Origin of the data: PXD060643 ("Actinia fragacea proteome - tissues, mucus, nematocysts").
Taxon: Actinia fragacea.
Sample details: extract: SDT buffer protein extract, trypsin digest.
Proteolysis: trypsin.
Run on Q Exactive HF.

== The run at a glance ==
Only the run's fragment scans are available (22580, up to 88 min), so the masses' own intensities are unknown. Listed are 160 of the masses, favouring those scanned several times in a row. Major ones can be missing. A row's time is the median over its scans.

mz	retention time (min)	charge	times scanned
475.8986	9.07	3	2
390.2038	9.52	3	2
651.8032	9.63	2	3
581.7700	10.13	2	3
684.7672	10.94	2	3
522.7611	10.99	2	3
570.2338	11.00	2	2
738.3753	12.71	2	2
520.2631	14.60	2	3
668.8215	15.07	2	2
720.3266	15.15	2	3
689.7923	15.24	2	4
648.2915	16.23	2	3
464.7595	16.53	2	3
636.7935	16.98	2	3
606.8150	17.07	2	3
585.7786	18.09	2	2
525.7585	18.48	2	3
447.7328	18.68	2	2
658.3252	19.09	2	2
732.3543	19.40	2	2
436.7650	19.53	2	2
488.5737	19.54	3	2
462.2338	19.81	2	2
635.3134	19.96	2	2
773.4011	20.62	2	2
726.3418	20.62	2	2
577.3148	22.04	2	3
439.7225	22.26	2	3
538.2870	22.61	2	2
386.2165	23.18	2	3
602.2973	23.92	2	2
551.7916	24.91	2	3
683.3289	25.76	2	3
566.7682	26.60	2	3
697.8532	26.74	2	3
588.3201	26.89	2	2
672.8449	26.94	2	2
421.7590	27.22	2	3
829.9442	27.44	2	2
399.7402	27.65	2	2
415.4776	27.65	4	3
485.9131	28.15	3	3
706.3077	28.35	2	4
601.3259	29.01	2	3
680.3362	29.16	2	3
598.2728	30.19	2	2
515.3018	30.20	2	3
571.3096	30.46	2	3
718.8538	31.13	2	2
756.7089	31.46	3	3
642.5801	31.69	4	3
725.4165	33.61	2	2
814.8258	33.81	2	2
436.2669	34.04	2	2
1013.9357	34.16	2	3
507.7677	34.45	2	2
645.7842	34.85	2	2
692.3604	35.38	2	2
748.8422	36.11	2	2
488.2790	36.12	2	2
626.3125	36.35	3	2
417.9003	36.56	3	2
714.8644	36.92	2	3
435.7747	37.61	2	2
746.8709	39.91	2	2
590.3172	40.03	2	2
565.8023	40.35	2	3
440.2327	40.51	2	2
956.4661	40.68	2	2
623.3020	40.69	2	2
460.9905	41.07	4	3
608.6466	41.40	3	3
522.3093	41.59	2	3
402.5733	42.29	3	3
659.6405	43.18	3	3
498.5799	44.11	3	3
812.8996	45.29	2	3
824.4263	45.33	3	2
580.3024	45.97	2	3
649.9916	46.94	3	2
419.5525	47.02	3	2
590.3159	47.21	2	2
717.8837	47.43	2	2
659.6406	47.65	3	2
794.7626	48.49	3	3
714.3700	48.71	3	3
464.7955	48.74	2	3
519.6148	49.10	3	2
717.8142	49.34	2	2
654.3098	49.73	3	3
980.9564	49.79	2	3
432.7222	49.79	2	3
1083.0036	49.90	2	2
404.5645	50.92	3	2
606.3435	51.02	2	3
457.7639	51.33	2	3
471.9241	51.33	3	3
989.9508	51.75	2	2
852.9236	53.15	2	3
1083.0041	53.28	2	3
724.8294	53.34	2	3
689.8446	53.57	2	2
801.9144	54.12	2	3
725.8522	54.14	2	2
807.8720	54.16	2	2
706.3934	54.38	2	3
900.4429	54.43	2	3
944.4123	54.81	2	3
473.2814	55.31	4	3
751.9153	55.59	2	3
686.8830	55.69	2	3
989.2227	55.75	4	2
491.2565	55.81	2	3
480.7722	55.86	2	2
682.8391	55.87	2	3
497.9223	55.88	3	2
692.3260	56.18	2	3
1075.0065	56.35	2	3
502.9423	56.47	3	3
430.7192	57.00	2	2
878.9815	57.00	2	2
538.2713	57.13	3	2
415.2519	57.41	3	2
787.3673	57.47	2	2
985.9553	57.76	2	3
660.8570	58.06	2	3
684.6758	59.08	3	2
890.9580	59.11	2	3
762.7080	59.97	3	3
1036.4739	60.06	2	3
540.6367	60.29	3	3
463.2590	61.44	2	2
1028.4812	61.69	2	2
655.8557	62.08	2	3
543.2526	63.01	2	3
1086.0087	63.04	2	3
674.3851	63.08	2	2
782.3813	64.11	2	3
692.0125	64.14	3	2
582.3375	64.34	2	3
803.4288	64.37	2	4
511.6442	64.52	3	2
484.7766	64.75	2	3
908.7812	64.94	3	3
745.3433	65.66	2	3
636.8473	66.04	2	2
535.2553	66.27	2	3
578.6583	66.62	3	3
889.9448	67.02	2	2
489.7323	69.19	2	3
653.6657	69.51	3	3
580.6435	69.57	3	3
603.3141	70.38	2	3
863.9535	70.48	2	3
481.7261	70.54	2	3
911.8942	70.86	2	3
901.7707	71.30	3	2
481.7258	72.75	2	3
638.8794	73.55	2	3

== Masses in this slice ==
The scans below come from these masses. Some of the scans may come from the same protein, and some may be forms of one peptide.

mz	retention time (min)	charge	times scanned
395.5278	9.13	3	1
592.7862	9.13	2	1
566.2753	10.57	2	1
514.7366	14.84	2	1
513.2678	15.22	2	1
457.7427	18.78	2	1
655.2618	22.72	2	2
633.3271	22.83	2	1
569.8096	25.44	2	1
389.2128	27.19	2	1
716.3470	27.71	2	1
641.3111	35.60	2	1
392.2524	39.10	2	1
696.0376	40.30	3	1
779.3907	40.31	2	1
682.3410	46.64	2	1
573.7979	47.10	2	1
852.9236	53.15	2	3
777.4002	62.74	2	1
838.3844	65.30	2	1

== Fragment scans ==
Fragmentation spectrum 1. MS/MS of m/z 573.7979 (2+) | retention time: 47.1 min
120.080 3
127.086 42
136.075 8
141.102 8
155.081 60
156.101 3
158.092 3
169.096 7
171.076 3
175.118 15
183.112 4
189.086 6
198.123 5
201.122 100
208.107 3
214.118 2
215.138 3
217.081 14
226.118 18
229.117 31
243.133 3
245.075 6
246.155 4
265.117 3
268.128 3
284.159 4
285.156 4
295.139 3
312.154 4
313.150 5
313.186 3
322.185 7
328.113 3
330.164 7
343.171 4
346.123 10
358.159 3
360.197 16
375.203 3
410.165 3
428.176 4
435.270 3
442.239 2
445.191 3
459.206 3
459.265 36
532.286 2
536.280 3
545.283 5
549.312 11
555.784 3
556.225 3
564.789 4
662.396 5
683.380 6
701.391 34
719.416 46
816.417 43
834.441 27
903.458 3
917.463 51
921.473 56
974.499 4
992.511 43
ID: GPASDGLNIFR
P(correct): 99%
Next best: none in contention
Protein: Uncharacterized protein LOC116300941 (LOC116300941, A0A6P8IGE3, Actinia tenebrosa)
Peak annotations: {"155.081": "b2", "921.473": "y8", "719.416": "y6", "992.511": "y9", "127.086": "a2", "834.441": "y7", "226.118": "b3", "175.118": "y1", "549.312": "y4", "141.102": "internal PA-CO", "322.185": "y2", "169.096": "internal PA", "198.123": "a3", "313.150": "b4", "545.283": "y10²⁺", "662.396": "y5", "974.499": "y9-H2O", "285.156": "a4", "428.176": "b5", "564.789": "prec-H2O²⁺", "536.280": "y10-H2O²⁺", "295.139": "b4-H2O", "435.270": "y3", "903.458": "y8-H2O", "208.107": "b3-H2O", "158.092": "y1-NH3", "410.165": "b5-H2O", "375.203": "internal NIF", "120.080": "F immonium", "532.286": "y4-NH3"}

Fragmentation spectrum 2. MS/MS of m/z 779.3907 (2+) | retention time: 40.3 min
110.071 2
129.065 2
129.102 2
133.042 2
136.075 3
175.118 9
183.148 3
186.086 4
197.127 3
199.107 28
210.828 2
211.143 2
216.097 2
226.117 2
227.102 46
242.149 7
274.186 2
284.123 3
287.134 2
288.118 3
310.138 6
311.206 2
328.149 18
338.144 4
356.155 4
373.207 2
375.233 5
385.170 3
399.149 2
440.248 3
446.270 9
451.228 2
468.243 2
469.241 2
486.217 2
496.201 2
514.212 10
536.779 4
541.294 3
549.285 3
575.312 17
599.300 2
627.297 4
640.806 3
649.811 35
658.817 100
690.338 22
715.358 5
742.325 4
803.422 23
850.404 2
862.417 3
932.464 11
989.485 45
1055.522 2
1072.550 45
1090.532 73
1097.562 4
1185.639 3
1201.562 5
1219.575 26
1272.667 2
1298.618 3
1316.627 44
ID: AGLPETGEIDEATVR
P(correct): 99%
Next best: none in contention
Protein: Matrilysin-like (LOC116291177, A0A6P8HNB5, Actinia tenebrosa)
Peak annotations: {"658.817": "y12²⁺", "1090.532": "y10", "227.102": "internal PE", "989.485": "y9", "1316.627": "y12", "649.811": "y12-H2O²⁺", "199.107": "internal PE-CO", "1219.575": "y11", "803.422": "y7", "690.338": "y6", "328.149": "internal PET", "575.312": "y5", "932.464": "y8", "514.212": "internal PETGE", "446.270": "y4", "175.118": "y1", "242.149": "b3", "310.138": "internal PET-H2O", "715.358": "y13²⁺", "375.233": "y3", "1201.562": "y11-H2O", "627.297": "internal PETGEI", "440.248": "a5", "288.118": "internal ETG", "183.148": "internal LP-CO", "385.170": "internal PETG", "1298.618": "y12-H2O", "468.243": "b5", "274.186": "y2", "211.143": "internal LP", "129.065": "b2"}

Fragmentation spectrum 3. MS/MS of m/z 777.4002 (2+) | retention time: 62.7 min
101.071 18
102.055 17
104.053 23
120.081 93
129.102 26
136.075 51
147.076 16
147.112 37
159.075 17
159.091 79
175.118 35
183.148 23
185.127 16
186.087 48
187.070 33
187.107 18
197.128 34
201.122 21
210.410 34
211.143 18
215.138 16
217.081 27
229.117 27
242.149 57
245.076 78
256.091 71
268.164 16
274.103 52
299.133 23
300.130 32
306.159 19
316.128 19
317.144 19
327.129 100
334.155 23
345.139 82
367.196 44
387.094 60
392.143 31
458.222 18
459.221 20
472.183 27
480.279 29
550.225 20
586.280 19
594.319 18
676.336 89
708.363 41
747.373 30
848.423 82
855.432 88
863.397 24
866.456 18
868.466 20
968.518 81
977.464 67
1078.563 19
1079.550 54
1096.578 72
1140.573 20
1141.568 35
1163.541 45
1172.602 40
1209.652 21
ID: ADSAIQIFNNLGYK
P(correct): 99%
Next best: none in contention
Protein: Thiosulfate:glutathione sulfurtransferase-like (LOC116286266, A0A6P8H782, Actinia tenebrosa)
Peak annotations: {"327.129": "b4-H2O", "120.081": "F immonium", "855.432": "y7", "345.139": "b4", "968.518": "y8", "1096.578": "y9", "256.091": "b3-H2O", "242.149": "internal IQ", "1079.550": "y9-NH3", "274.103": "b3", "136.075": "Y immonium", "367.196": "y3", "708.363": "y6", "147.112": "y1", "187.070": "b2", "480.279": "y4", "129.102": "y1-H2O", "1209.652": "y10", "317.144": "a4", "586.280": "b6", "101.071": "Q immonium", "458.222": "b5", "594.319": "y5", "159.075": "a2", "185.127": "internal AI"}

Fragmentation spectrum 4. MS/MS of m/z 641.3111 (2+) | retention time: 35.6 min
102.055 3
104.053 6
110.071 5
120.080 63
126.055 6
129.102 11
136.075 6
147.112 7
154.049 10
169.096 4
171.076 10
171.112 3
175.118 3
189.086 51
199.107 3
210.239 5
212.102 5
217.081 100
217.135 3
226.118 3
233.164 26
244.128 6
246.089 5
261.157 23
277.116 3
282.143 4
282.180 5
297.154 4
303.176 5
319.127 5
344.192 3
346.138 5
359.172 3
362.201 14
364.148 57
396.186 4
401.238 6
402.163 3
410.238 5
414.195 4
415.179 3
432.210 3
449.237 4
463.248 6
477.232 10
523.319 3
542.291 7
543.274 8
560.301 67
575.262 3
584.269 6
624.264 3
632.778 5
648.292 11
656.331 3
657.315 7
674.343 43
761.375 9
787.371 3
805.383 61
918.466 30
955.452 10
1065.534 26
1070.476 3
ID: SEFLMNPTTNK
P(correct): 99%
Next best: none in contention
Protein: Oligomycin sensitivity conferral protein (LOC116305289, A0A6P8IVB4, Actinia tenebrosa)
Peak annotations: {"217.081": "b2", "560.301": "y5", "120.080": "F immonium", "805.383": "y7", "364.148": "b3", "189.086": "a2", "674.343": "y6", "918.466": "y8", "1065.534": "y9", "261.157": "y2", "362.201": "y3", "129.102": "y1-H2O", "477.232": "b4", "543.274": "y5-NH3", "147.112": "y1", "657.315": "y6-NH3", "542.291": "y5-H2O", "463.248": "y4", "104.053": "M immonium", "244.128": "y2-NH3", "246.089": "internal MN", "212.102": "internal NP", "346.138": "b3-H2O", "414.195": "internal NPTT", "449.237": "a4", "102.055": "E immonium", "199.107": "internal PT", "171.112": "internal PT-CO", "344.192": "y3-H2O", "656.331": "y6-H2O", "787.371": "y7-H2O", "359.172": "internal LMN", "277.116": "internal EF"}

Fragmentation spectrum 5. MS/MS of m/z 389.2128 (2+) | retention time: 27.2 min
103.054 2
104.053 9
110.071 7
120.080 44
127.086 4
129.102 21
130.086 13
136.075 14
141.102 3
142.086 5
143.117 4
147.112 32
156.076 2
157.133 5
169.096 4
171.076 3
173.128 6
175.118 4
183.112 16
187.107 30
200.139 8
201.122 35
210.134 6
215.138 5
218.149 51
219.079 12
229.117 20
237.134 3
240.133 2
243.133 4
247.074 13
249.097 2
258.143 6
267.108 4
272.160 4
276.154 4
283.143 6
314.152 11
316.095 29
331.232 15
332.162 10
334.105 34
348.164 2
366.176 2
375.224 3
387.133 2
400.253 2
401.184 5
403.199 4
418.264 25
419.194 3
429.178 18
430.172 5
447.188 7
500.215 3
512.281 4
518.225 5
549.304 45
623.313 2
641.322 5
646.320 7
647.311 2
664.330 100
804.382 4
ID: IDMSIAK
P(correct): 99%
Next best: none in contention
Protein: Oligomycin sensitivity conferral protein (LOC116305289, A0A6P8IVB4, Actinia tenebrosa)
Peak annotations: {"664.330": "y6", "218.149": "y2", "549.304": "y5", "201.122": "a2", "334.105": "internal DMS", "147.112": "y1", "316.095": "internal DMS-H2O", "418.264": "y4", "129.102": "y1-H2O", "229.117": "b2", "429.178": "b4-H2O", "331.232": "y3", "130.086": "y1-NH3", "247.074": "internal DM", "219.079": "internal MS", "332.162": "a3", "104.053": "M immonium", "200.139": "y2-H2O", "447.188": "b4", "646.320": "y6-H2O", "272.160": "internal SIA", "403.199": "internal MSIA", "419.194": "a4", "400.253": "y4-H2O"}

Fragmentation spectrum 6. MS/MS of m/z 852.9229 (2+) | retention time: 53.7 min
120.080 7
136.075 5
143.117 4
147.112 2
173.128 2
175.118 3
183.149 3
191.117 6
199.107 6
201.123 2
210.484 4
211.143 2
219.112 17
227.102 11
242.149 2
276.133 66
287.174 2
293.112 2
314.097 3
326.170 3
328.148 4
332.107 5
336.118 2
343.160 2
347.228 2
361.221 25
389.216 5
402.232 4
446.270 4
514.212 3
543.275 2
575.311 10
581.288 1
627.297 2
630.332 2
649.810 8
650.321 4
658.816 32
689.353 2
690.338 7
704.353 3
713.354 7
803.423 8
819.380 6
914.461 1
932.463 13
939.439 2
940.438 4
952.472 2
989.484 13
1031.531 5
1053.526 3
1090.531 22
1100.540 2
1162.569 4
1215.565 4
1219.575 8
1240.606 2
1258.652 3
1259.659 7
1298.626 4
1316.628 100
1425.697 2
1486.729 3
Compared with scan 2, this peptide measures about 147.06 Da heavier. Shared peaks include that scan's y6, y7, y8, y9, y10, y11, y12 and y12²⁺. Moved by the same mass: that scan's b2 to 276.133 (b3 here), b3 to 389.216 (b4 here).
ID: FAGLPETGEIDEATVR
P(correct): 99%
Next best: none in contention
Protein: Matrilysin-like (LOC116291177, A0A6P8HNB5, Actinia tenebrosa)
Peak annotations: {"1316.628": "y12", "276.133": "b3", "658.816": "y12²⁺", "361.221": "a4", "1090.531": "y10", "219.112": "b2", "989.484": "y9", "932.463": "y8", "227.102": "internal PE", "575.311": "y5", "803.423": "y7", "1219.575": "y11", "649.810": "y12-H2O²⁺", "120.080": "F immonium", "690.338": "y6", "191.117": "a2", "199.107": "internal PE-CO", "389.216": "b4", "1298.626": "y12-H2O", "446.270": "y4", "328.148": "internal PET", "183.149": "internal LP-CO", "514.212": "internal PETGE", "175.118": "y1", "1486.729": "y14", "201.123": "internal TV", "173.128": "internal TV-CO", "242.149": "internal AGL", "627.297": "internal PETGEI", "211.143": "internal LP", "914.461": "y8-H2O"}

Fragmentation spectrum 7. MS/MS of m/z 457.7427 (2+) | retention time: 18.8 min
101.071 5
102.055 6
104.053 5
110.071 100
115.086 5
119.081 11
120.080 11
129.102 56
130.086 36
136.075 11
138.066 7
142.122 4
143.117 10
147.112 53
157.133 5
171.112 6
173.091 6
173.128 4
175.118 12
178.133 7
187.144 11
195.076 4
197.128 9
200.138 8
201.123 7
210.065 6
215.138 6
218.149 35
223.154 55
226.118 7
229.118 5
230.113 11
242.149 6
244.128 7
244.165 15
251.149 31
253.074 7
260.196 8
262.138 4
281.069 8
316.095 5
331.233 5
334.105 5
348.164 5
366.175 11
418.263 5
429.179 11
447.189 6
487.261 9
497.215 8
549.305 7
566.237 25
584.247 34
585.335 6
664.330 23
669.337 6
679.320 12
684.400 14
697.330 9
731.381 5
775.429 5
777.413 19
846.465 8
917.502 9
Against scan 5, the neutral mass is about 137.06 Da heavier. The peaks in common include scan 5's y1, y2, y3, y4, y5 and y6. Shifted by that mass: that scan's b2 to 366.175 (b3 here), b4 to 584.247 (b5 here).
ID: HIDMSIAK
P(correct): 99%
Next best: none in contention
Protein: Oligomycin sensitivity conferral protein (LOC116305289, A0A6P8IVB4, Actinia tenebrosa)
Peak annotations: {"110.071": "H immonium", "129.102": "y1-H2O", "223.154": "a2", "147.112": "y1", "130.086": "y1-NH3", "218.149": "y2", "584.247": "b5", "251.149": "b2", "566.237": "b5-H2O", "664.330": "y6", "777.413": "y7", "679.320": "b6-H2O", "366.175": "b3", "697.330": "b6", "200.138": "y2-H2O", "497.215": "b4", "201.123": "y2-NH3", "549.305": "y5", "669.337": "a6", "447.189": "internal IDMS", "104.053": "M immonium", "334.105": "internal DMS", "316.095": "internal DMS-H2O", "348.164": "b3-H2O", "331.233": "y3", "418.263": "y4", "229.118": "internal ID"}

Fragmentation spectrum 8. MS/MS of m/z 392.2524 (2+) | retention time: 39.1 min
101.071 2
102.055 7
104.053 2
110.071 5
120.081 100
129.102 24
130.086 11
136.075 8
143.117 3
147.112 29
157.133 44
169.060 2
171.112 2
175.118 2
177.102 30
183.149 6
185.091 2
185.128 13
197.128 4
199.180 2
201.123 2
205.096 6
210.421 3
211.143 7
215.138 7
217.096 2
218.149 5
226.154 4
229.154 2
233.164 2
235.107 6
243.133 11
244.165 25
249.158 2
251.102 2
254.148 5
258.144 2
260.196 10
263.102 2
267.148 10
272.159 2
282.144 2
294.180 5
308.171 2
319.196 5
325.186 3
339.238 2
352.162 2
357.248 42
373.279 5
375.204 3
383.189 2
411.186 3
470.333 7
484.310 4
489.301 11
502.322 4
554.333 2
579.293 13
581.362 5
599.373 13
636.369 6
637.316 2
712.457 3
ID: unidentified

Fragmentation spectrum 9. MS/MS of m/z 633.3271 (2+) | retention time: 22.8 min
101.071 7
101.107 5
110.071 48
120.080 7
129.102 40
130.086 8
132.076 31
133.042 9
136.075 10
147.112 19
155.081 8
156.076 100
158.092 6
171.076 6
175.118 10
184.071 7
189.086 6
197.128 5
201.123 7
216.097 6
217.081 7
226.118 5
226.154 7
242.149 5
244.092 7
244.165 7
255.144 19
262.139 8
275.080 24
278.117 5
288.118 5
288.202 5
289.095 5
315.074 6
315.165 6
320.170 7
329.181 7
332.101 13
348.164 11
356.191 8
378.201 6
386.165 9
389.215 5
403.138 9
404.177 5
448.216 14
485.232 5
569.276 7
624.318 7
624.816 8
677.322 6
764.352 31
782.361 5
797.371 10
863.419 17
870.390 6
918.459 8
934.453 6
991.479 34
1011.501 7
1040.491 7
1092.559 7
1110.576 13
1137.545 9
ID: KPGLDDGNITVH
P(correct): 99%
Next best: none in contention
Protein: Thiosulfate:glutathione sulfurtransferase-like (LOC116286266, A0A6P8H782, Actinia tenebrosa)
Peak annotations: {"156.076": "y1", "110.071": "H immonium", "255.144": "y2", "1110.576": "b11", "797.371": "b8", "1137.545": "y11", "624.816": "prec-NH3²⁺", "356.191": "y3", "624.318": "prec-H2O²⁺", "226.154": "b2", "569.276": "y11²⁺", "1092.559": "b11-H2O", "1011.501": "b10", "329.181": "internal NIT", "1040.491": "y10", "870.390": "y8", "101.107": "a1"}

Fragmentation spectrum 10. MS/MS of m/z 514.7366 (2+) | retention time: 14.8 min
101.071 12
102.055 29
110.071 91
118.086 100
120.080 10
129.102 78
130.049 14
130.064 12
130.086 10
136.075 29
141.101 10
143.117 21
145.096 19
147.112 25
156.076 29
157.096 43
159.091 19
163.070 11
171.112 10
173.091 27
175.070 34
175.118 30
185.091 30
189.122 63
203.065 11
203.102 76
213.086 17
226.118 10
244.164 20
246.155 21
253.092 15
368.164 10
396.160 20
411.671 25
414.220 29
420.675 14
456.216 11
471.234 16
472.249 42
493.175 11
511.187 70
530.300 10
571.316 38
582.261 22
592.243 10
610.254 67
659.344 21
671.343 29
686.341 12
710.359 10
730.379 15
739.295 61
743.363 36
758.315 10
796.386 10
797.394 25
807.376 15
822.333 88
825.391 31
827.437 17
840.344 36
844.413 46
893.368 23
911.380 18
ID: SGNHDVETAV
P(correct): 99%
Next best: none in contention
Protein: Matrilysin-like (LOC116291177, A0A6P8HNB5, Actinia tenebrosa)
Peak annotations: {"118.086": "y1", "110.071": "H immonium", "822.333": "b8-H2O", "511.187": "b5", "610.254": "b6", "189.122": "y2", "739.295": "b7", "840.344": "b8", "102.055": "E immonium", "411.671": "b8-H2O²⁺", "893.368": "b9-H2O", "582.261": "a6", "396.160": "b4", "911.380": "b9", "420.675": "b8²⁺", "493.175": "b5-H2O", "592.243": "b6-H2O", "368.164": "a4", "171.112": "y2-H2O"}

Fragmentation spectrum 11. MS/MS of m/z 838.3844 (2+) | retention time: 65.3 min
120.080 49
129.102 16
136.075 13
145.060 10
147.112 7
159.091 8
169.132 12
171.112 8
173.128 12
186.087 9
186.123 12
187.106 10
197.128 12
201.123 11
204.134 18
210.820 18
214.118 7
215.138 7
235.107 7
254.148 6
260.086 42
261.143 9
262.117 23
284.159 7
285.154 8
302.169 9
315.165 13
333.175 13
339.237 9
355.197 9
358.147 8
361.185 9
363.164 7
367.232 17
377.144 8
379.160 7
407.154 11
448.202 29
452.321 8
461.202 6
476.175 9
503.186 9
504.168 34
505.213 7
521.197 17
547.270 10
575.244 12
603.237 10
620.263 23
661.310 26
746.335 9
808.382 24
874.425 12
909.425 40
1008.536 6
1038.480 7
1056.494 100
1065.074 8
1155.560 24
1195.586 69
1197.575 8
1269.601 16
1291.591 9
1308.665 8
ID: SGDFNVFTFNVDEGK
P(correct): 99%
Next best: none in contention
Protein: Uncharacterized protein LOC116300941 (LOC116300941, A0A6P8IGE3, Actinia tenebrosa)
Peak annotations: {"1056.494": "y9", "120.080": "F immonium", "260.086": "b3", "909.425": "y8", "504.168": "b5-NH3", "448.202": "y4", "661.310": "y6", "1155.560": "y10", "808.382": "y7", "262.117": "internal FN", "620.263": "b6", "204.134": "y2", "521.197": "b5", "129.102": "y1-H2O", "1269.601": "y11", "333.175": "y3", "315.165": "y3-H2O", "186.123": "y2-H2O", "407.154": "b4", "547.270": "y5", "603.237": "b6-NH3", "187.106": "y2-NH3", "145.060": "b2", "361.185": "internal FNV", "503.186": "b5-H2O", "377.144": "internal DFN", "1038.480": "y9-H2O", "214.118": "internal NV", "363.164": "internal TFN", "147.112": "y1", "379.160": "a4"}

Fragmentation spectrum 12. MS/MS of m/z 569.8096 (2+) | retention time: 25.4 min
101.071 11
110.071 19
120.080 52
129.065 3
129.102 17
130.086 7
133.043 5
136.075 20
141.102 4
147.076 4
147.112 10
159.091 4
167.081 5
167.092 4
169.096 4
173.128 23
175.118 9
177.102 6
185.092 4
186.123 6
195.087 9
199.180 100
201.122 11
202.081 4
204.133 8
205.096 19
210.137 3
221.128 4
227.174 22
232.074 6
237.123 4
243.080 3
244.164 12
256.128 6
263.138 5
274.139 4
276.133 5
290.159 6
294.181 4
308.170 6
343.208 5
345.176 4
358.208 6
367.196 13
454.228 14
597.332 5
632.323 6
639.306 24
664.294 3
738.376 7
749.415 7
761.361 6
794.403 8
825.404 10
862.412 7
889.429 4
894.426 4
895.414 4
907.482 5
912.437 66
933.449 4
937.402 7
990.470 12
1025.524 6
ID: LISSVANSYGK
P(correct): 99%
Next best: none in contention
Protein: Oligomycin sensitivity conferral protein (LOC116305289, A0A6P8IVB4, Actinia tenebrosa)
Peak annotations: {"199.180": "a2", "912.437": "y9", "639.306": "y6", "173.128": "internal IS-CO", "227.174": "b2", "136.075": "Y immonium", "129.102": "y1-H2O", "454.228": "y4", "367.196": "y3", "201.122": "internal IS", "147.112": "y1", "825.404": "y8", "204.133": "y2", "738.376": "y7", "130.086": "y1-NH3", "186.123": "y2-H2O", "256.128": "internal SSV-H2O", "1025.524": "y10", "894.426": "y9-H2O", "274.139": "internal SSV", "895.414": "y9-NH3", "202.081": "internal NS", "345.176": "internal SSVA"}

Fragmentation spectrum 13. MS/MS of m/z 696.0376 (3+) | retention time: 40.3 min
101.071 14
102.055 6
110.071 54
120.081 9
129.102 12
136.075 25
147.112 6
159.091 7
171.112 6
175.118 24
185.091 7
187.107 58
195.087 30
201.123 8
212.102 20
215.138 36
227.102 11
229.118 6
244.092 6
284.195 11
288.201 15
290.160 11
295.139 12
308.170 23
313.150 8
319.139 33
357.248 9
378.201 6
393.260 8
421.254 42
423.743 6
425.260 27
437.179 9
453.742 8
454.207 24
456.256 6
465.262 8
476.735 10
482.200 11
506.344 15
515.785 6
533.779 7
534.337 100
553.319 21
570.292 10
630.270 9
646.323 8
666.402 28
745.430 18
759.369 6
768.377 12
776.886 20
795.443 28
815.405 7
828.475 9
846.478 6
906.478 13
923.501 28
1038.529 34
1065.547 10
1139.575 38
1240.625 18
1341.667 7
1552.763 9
ID: HGLLLPNTTTDQELQHIR
P(correct): 99%
Next best: none in contention
Protein: Eukaryotic translation initiation factor 6 (LOC116293109, A0A6P8HKQ6, Actinia tenebrosa)
Peak annotations: {"534.337": "b5", "110.071": "H immonium", "421.254": "b4", "1139.575": "y9", "1038.529": "y8", "195.087": "b2", "923.501": "y7", "666.402": "y5", "795.443": "y6", "425.260": "y3", "175.118": "y1", "308.170": "b3", "553.319": "y4", "212.102": "internal PN", "776.886": "y13²⁺", "745.430": "b7", "1240.625": "y10", "288.201": "y2", "506.344": "a5", "101.071": "Q immonium", "906.478": "y7-NH3", "768.377": "y13-NH3²⁺", "295.139": "internal PNT-H2O", "284.195": "internal GLL", "290.160": "b3-H2O", "570.292": "y9²⁺", "1552.763": "y13", "828.475": "b8-H2O", "630.270": "internal PNTTTD", "453.742": "y7-NH3²⁺", "393.260": "a4", "465.262": "b9-H2O²⁺", "313.150": "internal PNT", "1341.667": "y11", "244.092": "internal DQ", "102.055": "E immonium", "846.478": "b8", "423.743": "b8²⁺", "515.785": "b10-H2O²⁺", "171.112": "internal GL"}

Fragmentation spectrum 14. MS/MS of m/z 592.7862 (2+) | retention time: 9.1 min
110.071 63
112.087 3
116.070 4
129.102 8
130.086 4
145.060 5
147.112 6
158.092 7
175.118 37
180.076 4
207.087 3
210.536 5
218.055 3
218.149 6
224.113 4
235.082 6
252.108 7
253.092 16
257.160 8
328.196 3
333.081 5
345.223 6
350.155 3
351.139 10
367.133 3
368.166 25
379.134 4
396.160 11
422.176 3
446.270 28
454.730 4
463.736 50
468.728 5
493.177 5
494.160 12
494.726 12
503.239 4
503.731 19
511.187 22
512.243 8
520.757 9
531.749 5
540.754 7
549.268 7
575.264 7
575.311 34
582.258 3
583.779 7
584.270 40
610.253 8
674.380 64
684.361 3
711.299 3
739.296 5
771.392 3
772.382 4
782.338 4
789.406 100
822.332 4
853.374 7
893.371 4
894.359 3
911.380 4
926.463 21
Against scan 10, the neutral mass is about 156.10 Da heavier. Recurring here: that scan's b4, b5, b6, b7 and b9. Moved by the same mass: that scan's y2 to 345.223 (y3 here).
ID: SGNHDVETAVR
P(correct): 99%
Next best: none in contention
Protein: Matrilysin-like (LOC116291177, A0A6P8HNB5, Actinia tenebrosa)
Peak annotations: {"789.406": "y7", "674.380": "y6", "110.071": "H immonium", "463.736": "y8²⁺", "584.270": "prec-NH3²⁺", "175.118": "y1", "575.311": "y5", "446.270": "y4", "368.166": "a4", "511.187": "b5", "926.463": "y8", "253.092": "internal HD", "494.160": "b5-NH3", "396.160": "b4", "520.757": "y9²⁺", "257.160": "y2-NH3", "512.243": "y9-NH3²⁺", "610.253": "b6", "158.092": "y1-NH3", "549.268": "y10²⁺", "540.754": "y10-NH3²⁺", "583.779": "prec-H2O²⁺", "252.108": "internal NH", "345.223": "y3", "145.060": "b2", "493.177": "b5-H2O", "739.296": "b7", "893.371": "b9-H2O", "379.134": "b4-NH3", "454.730": "y8-H2O²⁺", "224.113": "internal NH-CO", "911.380": "b9", "772.382": "y7-NH3", "822.332": "b8-H2O", "711.299": "a7", "894.359": "b9-NH3", "582.258": "a6", "112.087": "R-NH3 immonium", "328.196": "y3-NH3", "771.392": "y7-H2O", "367.133": "internal NHD"}

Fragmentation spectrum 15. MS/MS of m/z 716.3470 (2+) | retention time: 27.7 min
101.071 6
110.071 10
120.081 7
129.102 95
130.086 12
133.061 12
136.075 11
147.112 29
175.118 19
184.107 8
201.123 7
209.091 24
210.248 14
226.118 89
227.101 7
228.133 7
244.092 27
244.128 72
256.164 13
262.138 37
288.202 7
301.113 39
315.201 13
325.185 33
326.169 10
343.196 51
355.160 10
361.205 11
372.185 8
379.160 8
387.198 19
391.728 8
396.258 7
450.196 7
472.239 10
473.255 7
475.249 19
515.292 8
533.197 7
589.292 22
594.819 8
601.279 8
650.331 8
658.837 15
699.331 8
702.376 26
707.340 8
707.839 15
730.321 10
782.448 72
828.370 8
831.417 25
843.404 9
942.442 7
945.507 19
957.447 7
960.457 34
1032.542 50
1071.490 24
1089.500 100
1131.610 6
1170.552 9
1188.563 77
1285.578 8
ID: DKVEEELNNVDK
P(correct): 90%
Next best: none in contention
Protein: Oligomycin sensitivity conferral protein (LOC116305289, A0A6P8IVB4, Actinia tenebrosa)
Peak annotations: {"1089.500": "y9", "129.102": "y1-H2O", "226.118": "b2-H2O", "1188.563": "y10", "244.128": "b2", "343.196": "b3", "262.138": "y2", "960.457": "y8", "325.185": "b3-H2O", "147.112": "y1", "702.376": "y6", "831.417": "y7", "1071.490": "b9", "589.292": "y5", "475.249": "y4", "658.837": "y11²⁺", "707.839": "prec-NH3²⁺", "315.201": "a3", "130.086": "y1-NH3", "361.205": "y3", "472.239": "b4", "326.169": "b3-NH3", "730.321": "b6", "1170.552": "b10", "843.404": "b7", "1285.578": "b11", "707.340": "prec-H2O²⁺", "601.279": "b5", "227.101": "b2-NH3", "228.133": "internal LN", "942.442": "y8-H2O", "957.447": "b8"}

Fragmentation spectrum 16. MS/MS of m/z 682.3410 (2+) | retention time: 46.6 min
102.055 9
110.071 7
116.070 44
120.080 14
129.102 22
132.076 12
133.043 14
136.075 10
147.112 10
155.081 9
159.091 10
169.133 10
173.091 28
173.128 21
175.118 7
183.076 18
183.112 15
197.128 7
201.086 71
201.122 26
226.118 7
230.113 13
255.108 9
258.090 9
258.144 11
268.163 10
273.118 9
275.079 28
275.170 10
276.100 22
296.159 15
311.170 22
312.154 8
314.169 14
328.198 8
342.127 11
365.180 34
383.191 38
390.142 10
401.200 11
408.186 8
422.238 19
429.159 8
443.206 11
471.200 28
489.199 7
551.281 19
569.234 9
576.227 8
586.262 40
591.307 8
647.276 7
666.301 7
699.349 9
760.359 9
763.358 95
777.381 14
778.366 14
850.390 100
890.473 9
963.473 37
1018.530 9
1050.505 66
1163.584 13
ID: EALSLSPDEFQK
P(correct): 99%
Next best: none in contention
Protein: Thiosulfate:glutathione sulfurtransferase-like (LOC116286266, A0A6P8H782, Actinia tenebrosa)
Peak annotations: {"850.390": "y7", "763.358": "y6", "201.086": "b2", "1050.505": "y9", "383.191": "b4-H2O", "963.473": "y8", "173.091": "a2", "201.122": "internal LS", "129.102": "y1-H2O", "173.128": "internal LS-CO", "551.281": "y4", "422.238": "y3", "183.076": "b2-H2O", "296.159": "b3-H2O", "183.112": "internal LS-H2O", "120.080": "F immonium", "314.169": "b3", "1163.584": "y10", "342.127": "internal PDE", "401.200": "b4", "258.144": "y2-NH3", "275.170": "y2", "147.112": "y1", "102.055": "a1", "429.159": "internal SPDE", "666.301": "y5", "489.199": "internal PDEF"}

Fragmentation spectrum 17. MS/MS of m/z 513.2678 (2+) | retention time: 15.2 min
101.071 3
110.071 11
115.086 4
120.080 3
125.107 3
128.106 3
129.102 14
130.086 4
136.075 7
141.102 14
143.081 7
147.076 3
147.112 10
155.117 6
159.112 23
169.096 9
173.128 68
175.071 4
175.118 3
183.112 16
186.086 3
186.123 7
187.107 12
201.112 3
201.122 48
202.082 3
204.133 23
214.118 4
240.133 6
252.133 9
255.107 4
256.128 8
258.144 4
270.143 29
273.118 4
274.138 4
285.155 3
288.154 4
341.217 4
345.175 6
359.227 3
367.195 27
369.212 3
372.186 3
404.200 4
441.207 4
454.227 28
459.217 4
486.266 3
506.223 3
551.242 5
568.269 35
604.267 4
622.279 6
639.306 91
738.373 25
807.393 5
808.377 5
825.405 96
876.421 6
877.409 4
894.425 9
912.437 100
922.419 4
Against scan 12, this peptide measures about 113.08 Da lighter. Recurring here: scan 12's y1, y2, y3, y4, y6, y7, y8 and y9.
ID: ISSVANSYGK
P(correct): 99%
Next best: none in contention
Protein: Oligomycin sensitivity conferral protein (LOC116305289, A0A6P8IVB4, Actinia tenebrosa)
Peak annotations: {"912.437": "y9", "825.405": "y8", "639.306": "y6", "173.128": "a2", "201.122": "b2", "568.269": "y5", "270.143": "b3-H2O", "454.227": "y4", "367.195": "y3", "738.373": "y7", "204.133": "y2", "183.112": "b2-H2O", "129.102": "y1-H2O", "187.107": "y2-NH3", "147.112": "y1", "894.425": "y9-H2O", "256.128": "internal SSV-H2O", "186.123": "y2-H2O", "136.075": "Y immonium", "240.133": "internal SVA-H2O", "345.175": "internal SSVA", "622.279": "y6-NH3", "551.242": "y5-NH3", "808.377": "y8-NH3", "807.393": "y8-H2O", "255.107": "internal ANS-H2O", "274.138": "internal SSV", "258.144": "internal SVA", "130.086": "y1-NH3", "404.200": "y8-H2O²⁺", "175.071": "internal SS", "273.118": "internal ANS", "288.154": "b3", "147.076": "internal SS-CO", "202.082": "internal NS", "285.155": "internal VAN", "369.212": "b4-H2O", "186.086": "internal AN", "372.186": "internal SVAN"}

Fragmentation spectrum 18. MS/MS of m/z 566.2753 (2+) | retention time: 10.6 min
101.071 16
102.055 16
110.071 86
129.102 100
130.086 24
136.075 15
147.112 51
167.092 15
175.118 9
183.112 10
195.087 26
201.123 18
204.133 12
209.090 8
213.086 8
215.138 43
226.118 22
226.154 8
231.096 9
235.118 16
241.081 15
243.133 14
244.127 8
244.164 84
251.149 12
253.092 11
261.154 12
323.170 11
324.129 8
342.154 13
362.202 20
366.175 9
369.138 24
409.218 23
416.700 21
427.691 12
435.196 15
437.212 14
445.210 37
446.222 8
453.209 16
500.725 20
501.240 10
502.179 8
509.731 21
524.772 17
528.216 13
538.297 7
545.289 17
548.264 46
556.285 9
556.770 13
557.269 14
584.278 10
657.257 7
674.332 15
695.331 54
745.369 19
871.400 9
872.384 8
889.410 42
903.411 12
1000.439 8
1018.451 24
ID: IEGHFGETNK
P(correct): 99%
Next best: none in contention
Protein: Uncharacterized protein LOC116300941 (LOC116300941, A0A6P8IGE3, Actinia tenebrosa)
Peak annotations: {"129.102": "y1-H2O", "110.071": "H immonium", "695.331": "y6", "147.112": "y1", "548.264": "y5", "215.138": "a2", "889.410": "y8", "445.210": "y8²⁺", "195.087": "internal GH", "130.086": "y1-NH3", "1018.451": "y9", "409.218": "a4", "509.731": "y9²⁺", "416.700": "y7²⁺", "500.725": "y9-H2O²⁺", "362.202": "y3", "102.055": "E immonium", "167.092": "internal GH-CO", "243.133": "b2", "557.269": "prec-H2O²⁺", "437.212": "b4", "342.154": "internal GHF", "261.154": "y2", "584.278": "b5", "231.096": "internal ET", "556.285": "a5", "244.127": "y2-NH3", "213.086": "internal ET-H2O", "1000.439": "y9-H2O", "324.129": "internal EGH", "872.384": "y8-NH3"}

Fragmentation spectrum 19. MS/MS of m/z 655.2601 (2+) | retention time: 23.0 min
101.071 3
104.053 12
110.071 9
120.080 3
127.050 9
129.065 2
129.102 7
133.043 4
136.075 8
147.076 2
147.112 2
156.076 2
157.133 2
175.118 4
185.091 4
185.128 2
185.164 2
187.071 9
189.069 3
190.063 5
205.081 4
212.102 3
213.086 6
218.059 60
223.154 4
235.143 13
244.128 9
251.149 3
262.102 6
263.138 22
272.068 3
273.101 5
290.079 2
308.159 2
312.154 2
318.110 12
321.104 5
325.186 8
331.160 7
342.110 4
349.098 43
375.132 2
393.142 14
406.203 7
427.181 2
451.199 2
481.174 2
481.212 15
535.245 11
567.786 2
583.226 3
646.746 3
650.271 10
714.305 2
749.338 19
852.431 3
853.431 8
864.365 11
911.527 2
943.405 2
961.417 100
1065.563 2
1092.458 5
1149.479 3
ID: C(+57.02)GMPDVDESGSR
P(correct): 99%
Next best: none in contention
Protein: Matrilysin-like (LOC116291177, A0A6P8HNB5, Actinia tenebrosa)
Peak annotations: {"961.417": "y9", "218.059": "b2", "349.098": "b3", "749.338": "y7", "481.212": "y9²⁺", "104.053": "M immonium", "535.245": "y5", "864.365": "y8", "650.271": "y6", "406.203": "y4", "213.086": "internal PD", "190.063": "a2", "1092.458": "y10", "321.104": "a3", "185.091": "internal PD-CO", "175.118": "y1", "133.043": "a1", "189.069": "internal GM", "646.746": "prec-NH3²⁺", "1149.479": "y11", "943.405": "y9-H2O", "427.181": "internal PDVD", "312.154": "internal PDV"}

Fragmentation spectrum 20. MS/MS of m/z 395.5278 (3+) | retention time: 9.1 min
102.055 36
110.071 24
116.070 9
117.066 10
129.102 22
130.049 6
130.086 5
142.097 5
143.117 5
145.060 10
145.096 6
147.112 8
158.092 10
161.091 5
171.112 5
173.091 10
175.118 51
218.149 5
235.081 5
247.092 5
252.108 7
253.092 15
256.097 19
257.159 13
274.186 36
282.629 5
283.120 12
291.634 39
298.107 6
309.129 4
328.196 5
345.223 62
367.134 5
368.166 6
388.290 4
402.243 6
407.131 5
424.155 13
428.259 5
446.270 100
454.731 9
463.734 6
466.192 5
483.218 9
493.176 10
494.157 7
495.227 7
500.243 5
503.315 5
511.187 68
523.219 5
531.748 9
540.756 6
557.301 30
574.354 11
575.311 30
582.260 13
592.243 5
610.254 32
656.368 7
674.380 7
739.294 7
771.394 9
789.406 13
Same neutral mass as scan 14, in a different charge state and at about the same time. The peaks in common include that scan's b7, y1, y3, y4, y5, y6, y7 and y8²⁺.
ID: SGNHDVETAVR
P(correct): 99%
Next best: none in contention
Protein: Matrilysin-like (LOC116291177, A0A6P8HNB5, Actinia tenebrosa)
Peak annotations: {"446.270": "y4", "511.187": "b5", "345.223": "y3", "175.118": "y1", "102.055": "E immonium", "274.186": "y2", "610.254": "b6", "575.311": "y5", "557.301": "y5-H2O", "110.071": "H immonium", "256.097": "b5²⁺", "253.092": "internal HD", "582.260": "a6", "257.159": "y2-NH3", "789.406": "y7", "424.155": "internal GNHD", "117.066": "a2", "493.176": "b5-H2O", "158.092": "y1-NH3", "145.060": "b2", "173.091": "internal TA", "771.394": "y7-H2O", "454.731": "y8-H2O²⁺", "252.108": "internal NH", "739.294": "b7", "674.380": "y6", "494.157": "b5-NH3", "656.368": "y6-H2O", "463.734": "y8²⁺", "145.096": "internal TA-CO", "540.756": "y10-NH3²⁺", "367.134": "internal NHD", "592.243": "b6-H2O", "143.117": "internal AV-CO", "328.196": "y3-NH3", "428.259": "y4-H2O", "247.092": "b5-H2O²⁺", "171.112": "internal AV", "309.129": "internal GNH"}

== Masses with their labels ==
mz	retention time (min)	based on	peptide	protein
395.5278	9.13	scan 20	SGNHDVETAVR	Matrilysin-like (A0A6P8HNB5)
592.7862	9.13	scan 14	SGNHDVETAVR	Matrilysin-like (A0A6P8HNB5)
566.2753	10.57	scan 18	IEGHFGETNK	Uncharacterized protein LOC116300941 (A0A6P8IGE3)
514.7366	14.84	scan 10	SGNHDVETAV	Matrilysin-like (A0A6P8HNB5)
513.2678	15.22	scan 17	ISSVANSYGK	Oligomycin sensitivity conferral protein (A0A6P8IVB4)
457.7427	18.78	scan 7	HIDMSIAK	Oligomycin sensitivity conferral protein (A0A6P8IVB4)
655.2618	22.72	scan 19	C(+57.02)GMPDVDESGSR	Matrilysin-like (A0A6P8HNB5)
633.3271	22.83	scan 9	KPGLDDGNITVH	Thiosulfate:glutathione sulfurtransferase-like (A0A6P8H782)
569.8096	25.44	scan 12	LISSVANSYGK	Oligomycin sensitivity conferral protein (A0A6P8IVB4)
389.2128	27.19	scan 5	IDMSIAK	Oligomycin sensitivity conferral protein (A0A6P8IVB4)
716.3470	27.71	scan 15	DKVEEELNNVDK	Oligomycin sensitivity conferral protein (A0A6P8IVB4)
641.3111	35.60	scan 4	SEFLMNPTTNK	Oligomycin sensitivity conferral protein (A0A6P8IVB4)
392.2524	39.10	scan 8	no label	-
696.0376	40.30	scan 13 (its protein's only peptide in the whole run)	HGLLLPNTTTDQELQHIR	Eukaryotic translation initiation factor 6 (A0A6P8HKQ6) (rests on one peptide)
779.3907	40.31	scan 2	AGLPETGEIDEATVR	Matrilysin-like (A0A6P8HNB5)
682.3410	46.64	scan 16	EALSLSPDEFQK	Thiosulfate:glutathione sulfurtransferase-like (A0A6P8H782)
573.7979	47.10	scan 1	GPASDGLNIFR	Uncharacterized protein LOC116300941 (A0A6P8IGE3)
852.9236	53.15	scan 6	FAGLPETGEIDEATVR	Matrilysin-like (A0A6P8HNB5)
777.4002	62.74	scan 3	ADSAIQIFNNLGYK	Thiosulfate:glutathione sulfurtransferase-like (A0A6P8H782)
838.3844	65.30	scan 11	SGDFNVFTFNVDEGK	Uncharacterized protein LOC116300941 (A0A6P8IGE3)

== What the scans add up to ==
- Scans 1, 11 and 18: 3 peptides of Uncharacterized protein LOC116300941 (LOC116300941, A0A6P8IGE3, Actinia tenebrosa). These scans cover residues 26-40, 60-69 and 116-126 of its 209 residues.
- Scans 2, 6, 10, 14, 19 and 20: 5 peptides of Matrilysin-like (LOC116291177, A0A6P8HNB5, Actinia tenebrosa). These scans cover residues 40-50, 55-70 and 77-88 of its 301 residues.
- Scans 3, 9 and 16: 3 peptides of Thiosulfate:glutathione sulfurtransferase-like (LOC116286266, A0A6P8H782, Actinia tenebrosa). These scans cover residues 83-94, 100-111 and 118-131 of its 159 residues.
- Scans 4, 5, 7, 12, 15 and 17: 6 peptides of Oligomycin sensitivity conferral protein (LOC116305289, A0A6P8IVB4, Actinia tenebrosa). These scans cover residues 62-73, 82-92, 127-137 and 200-207 of its 220 residues.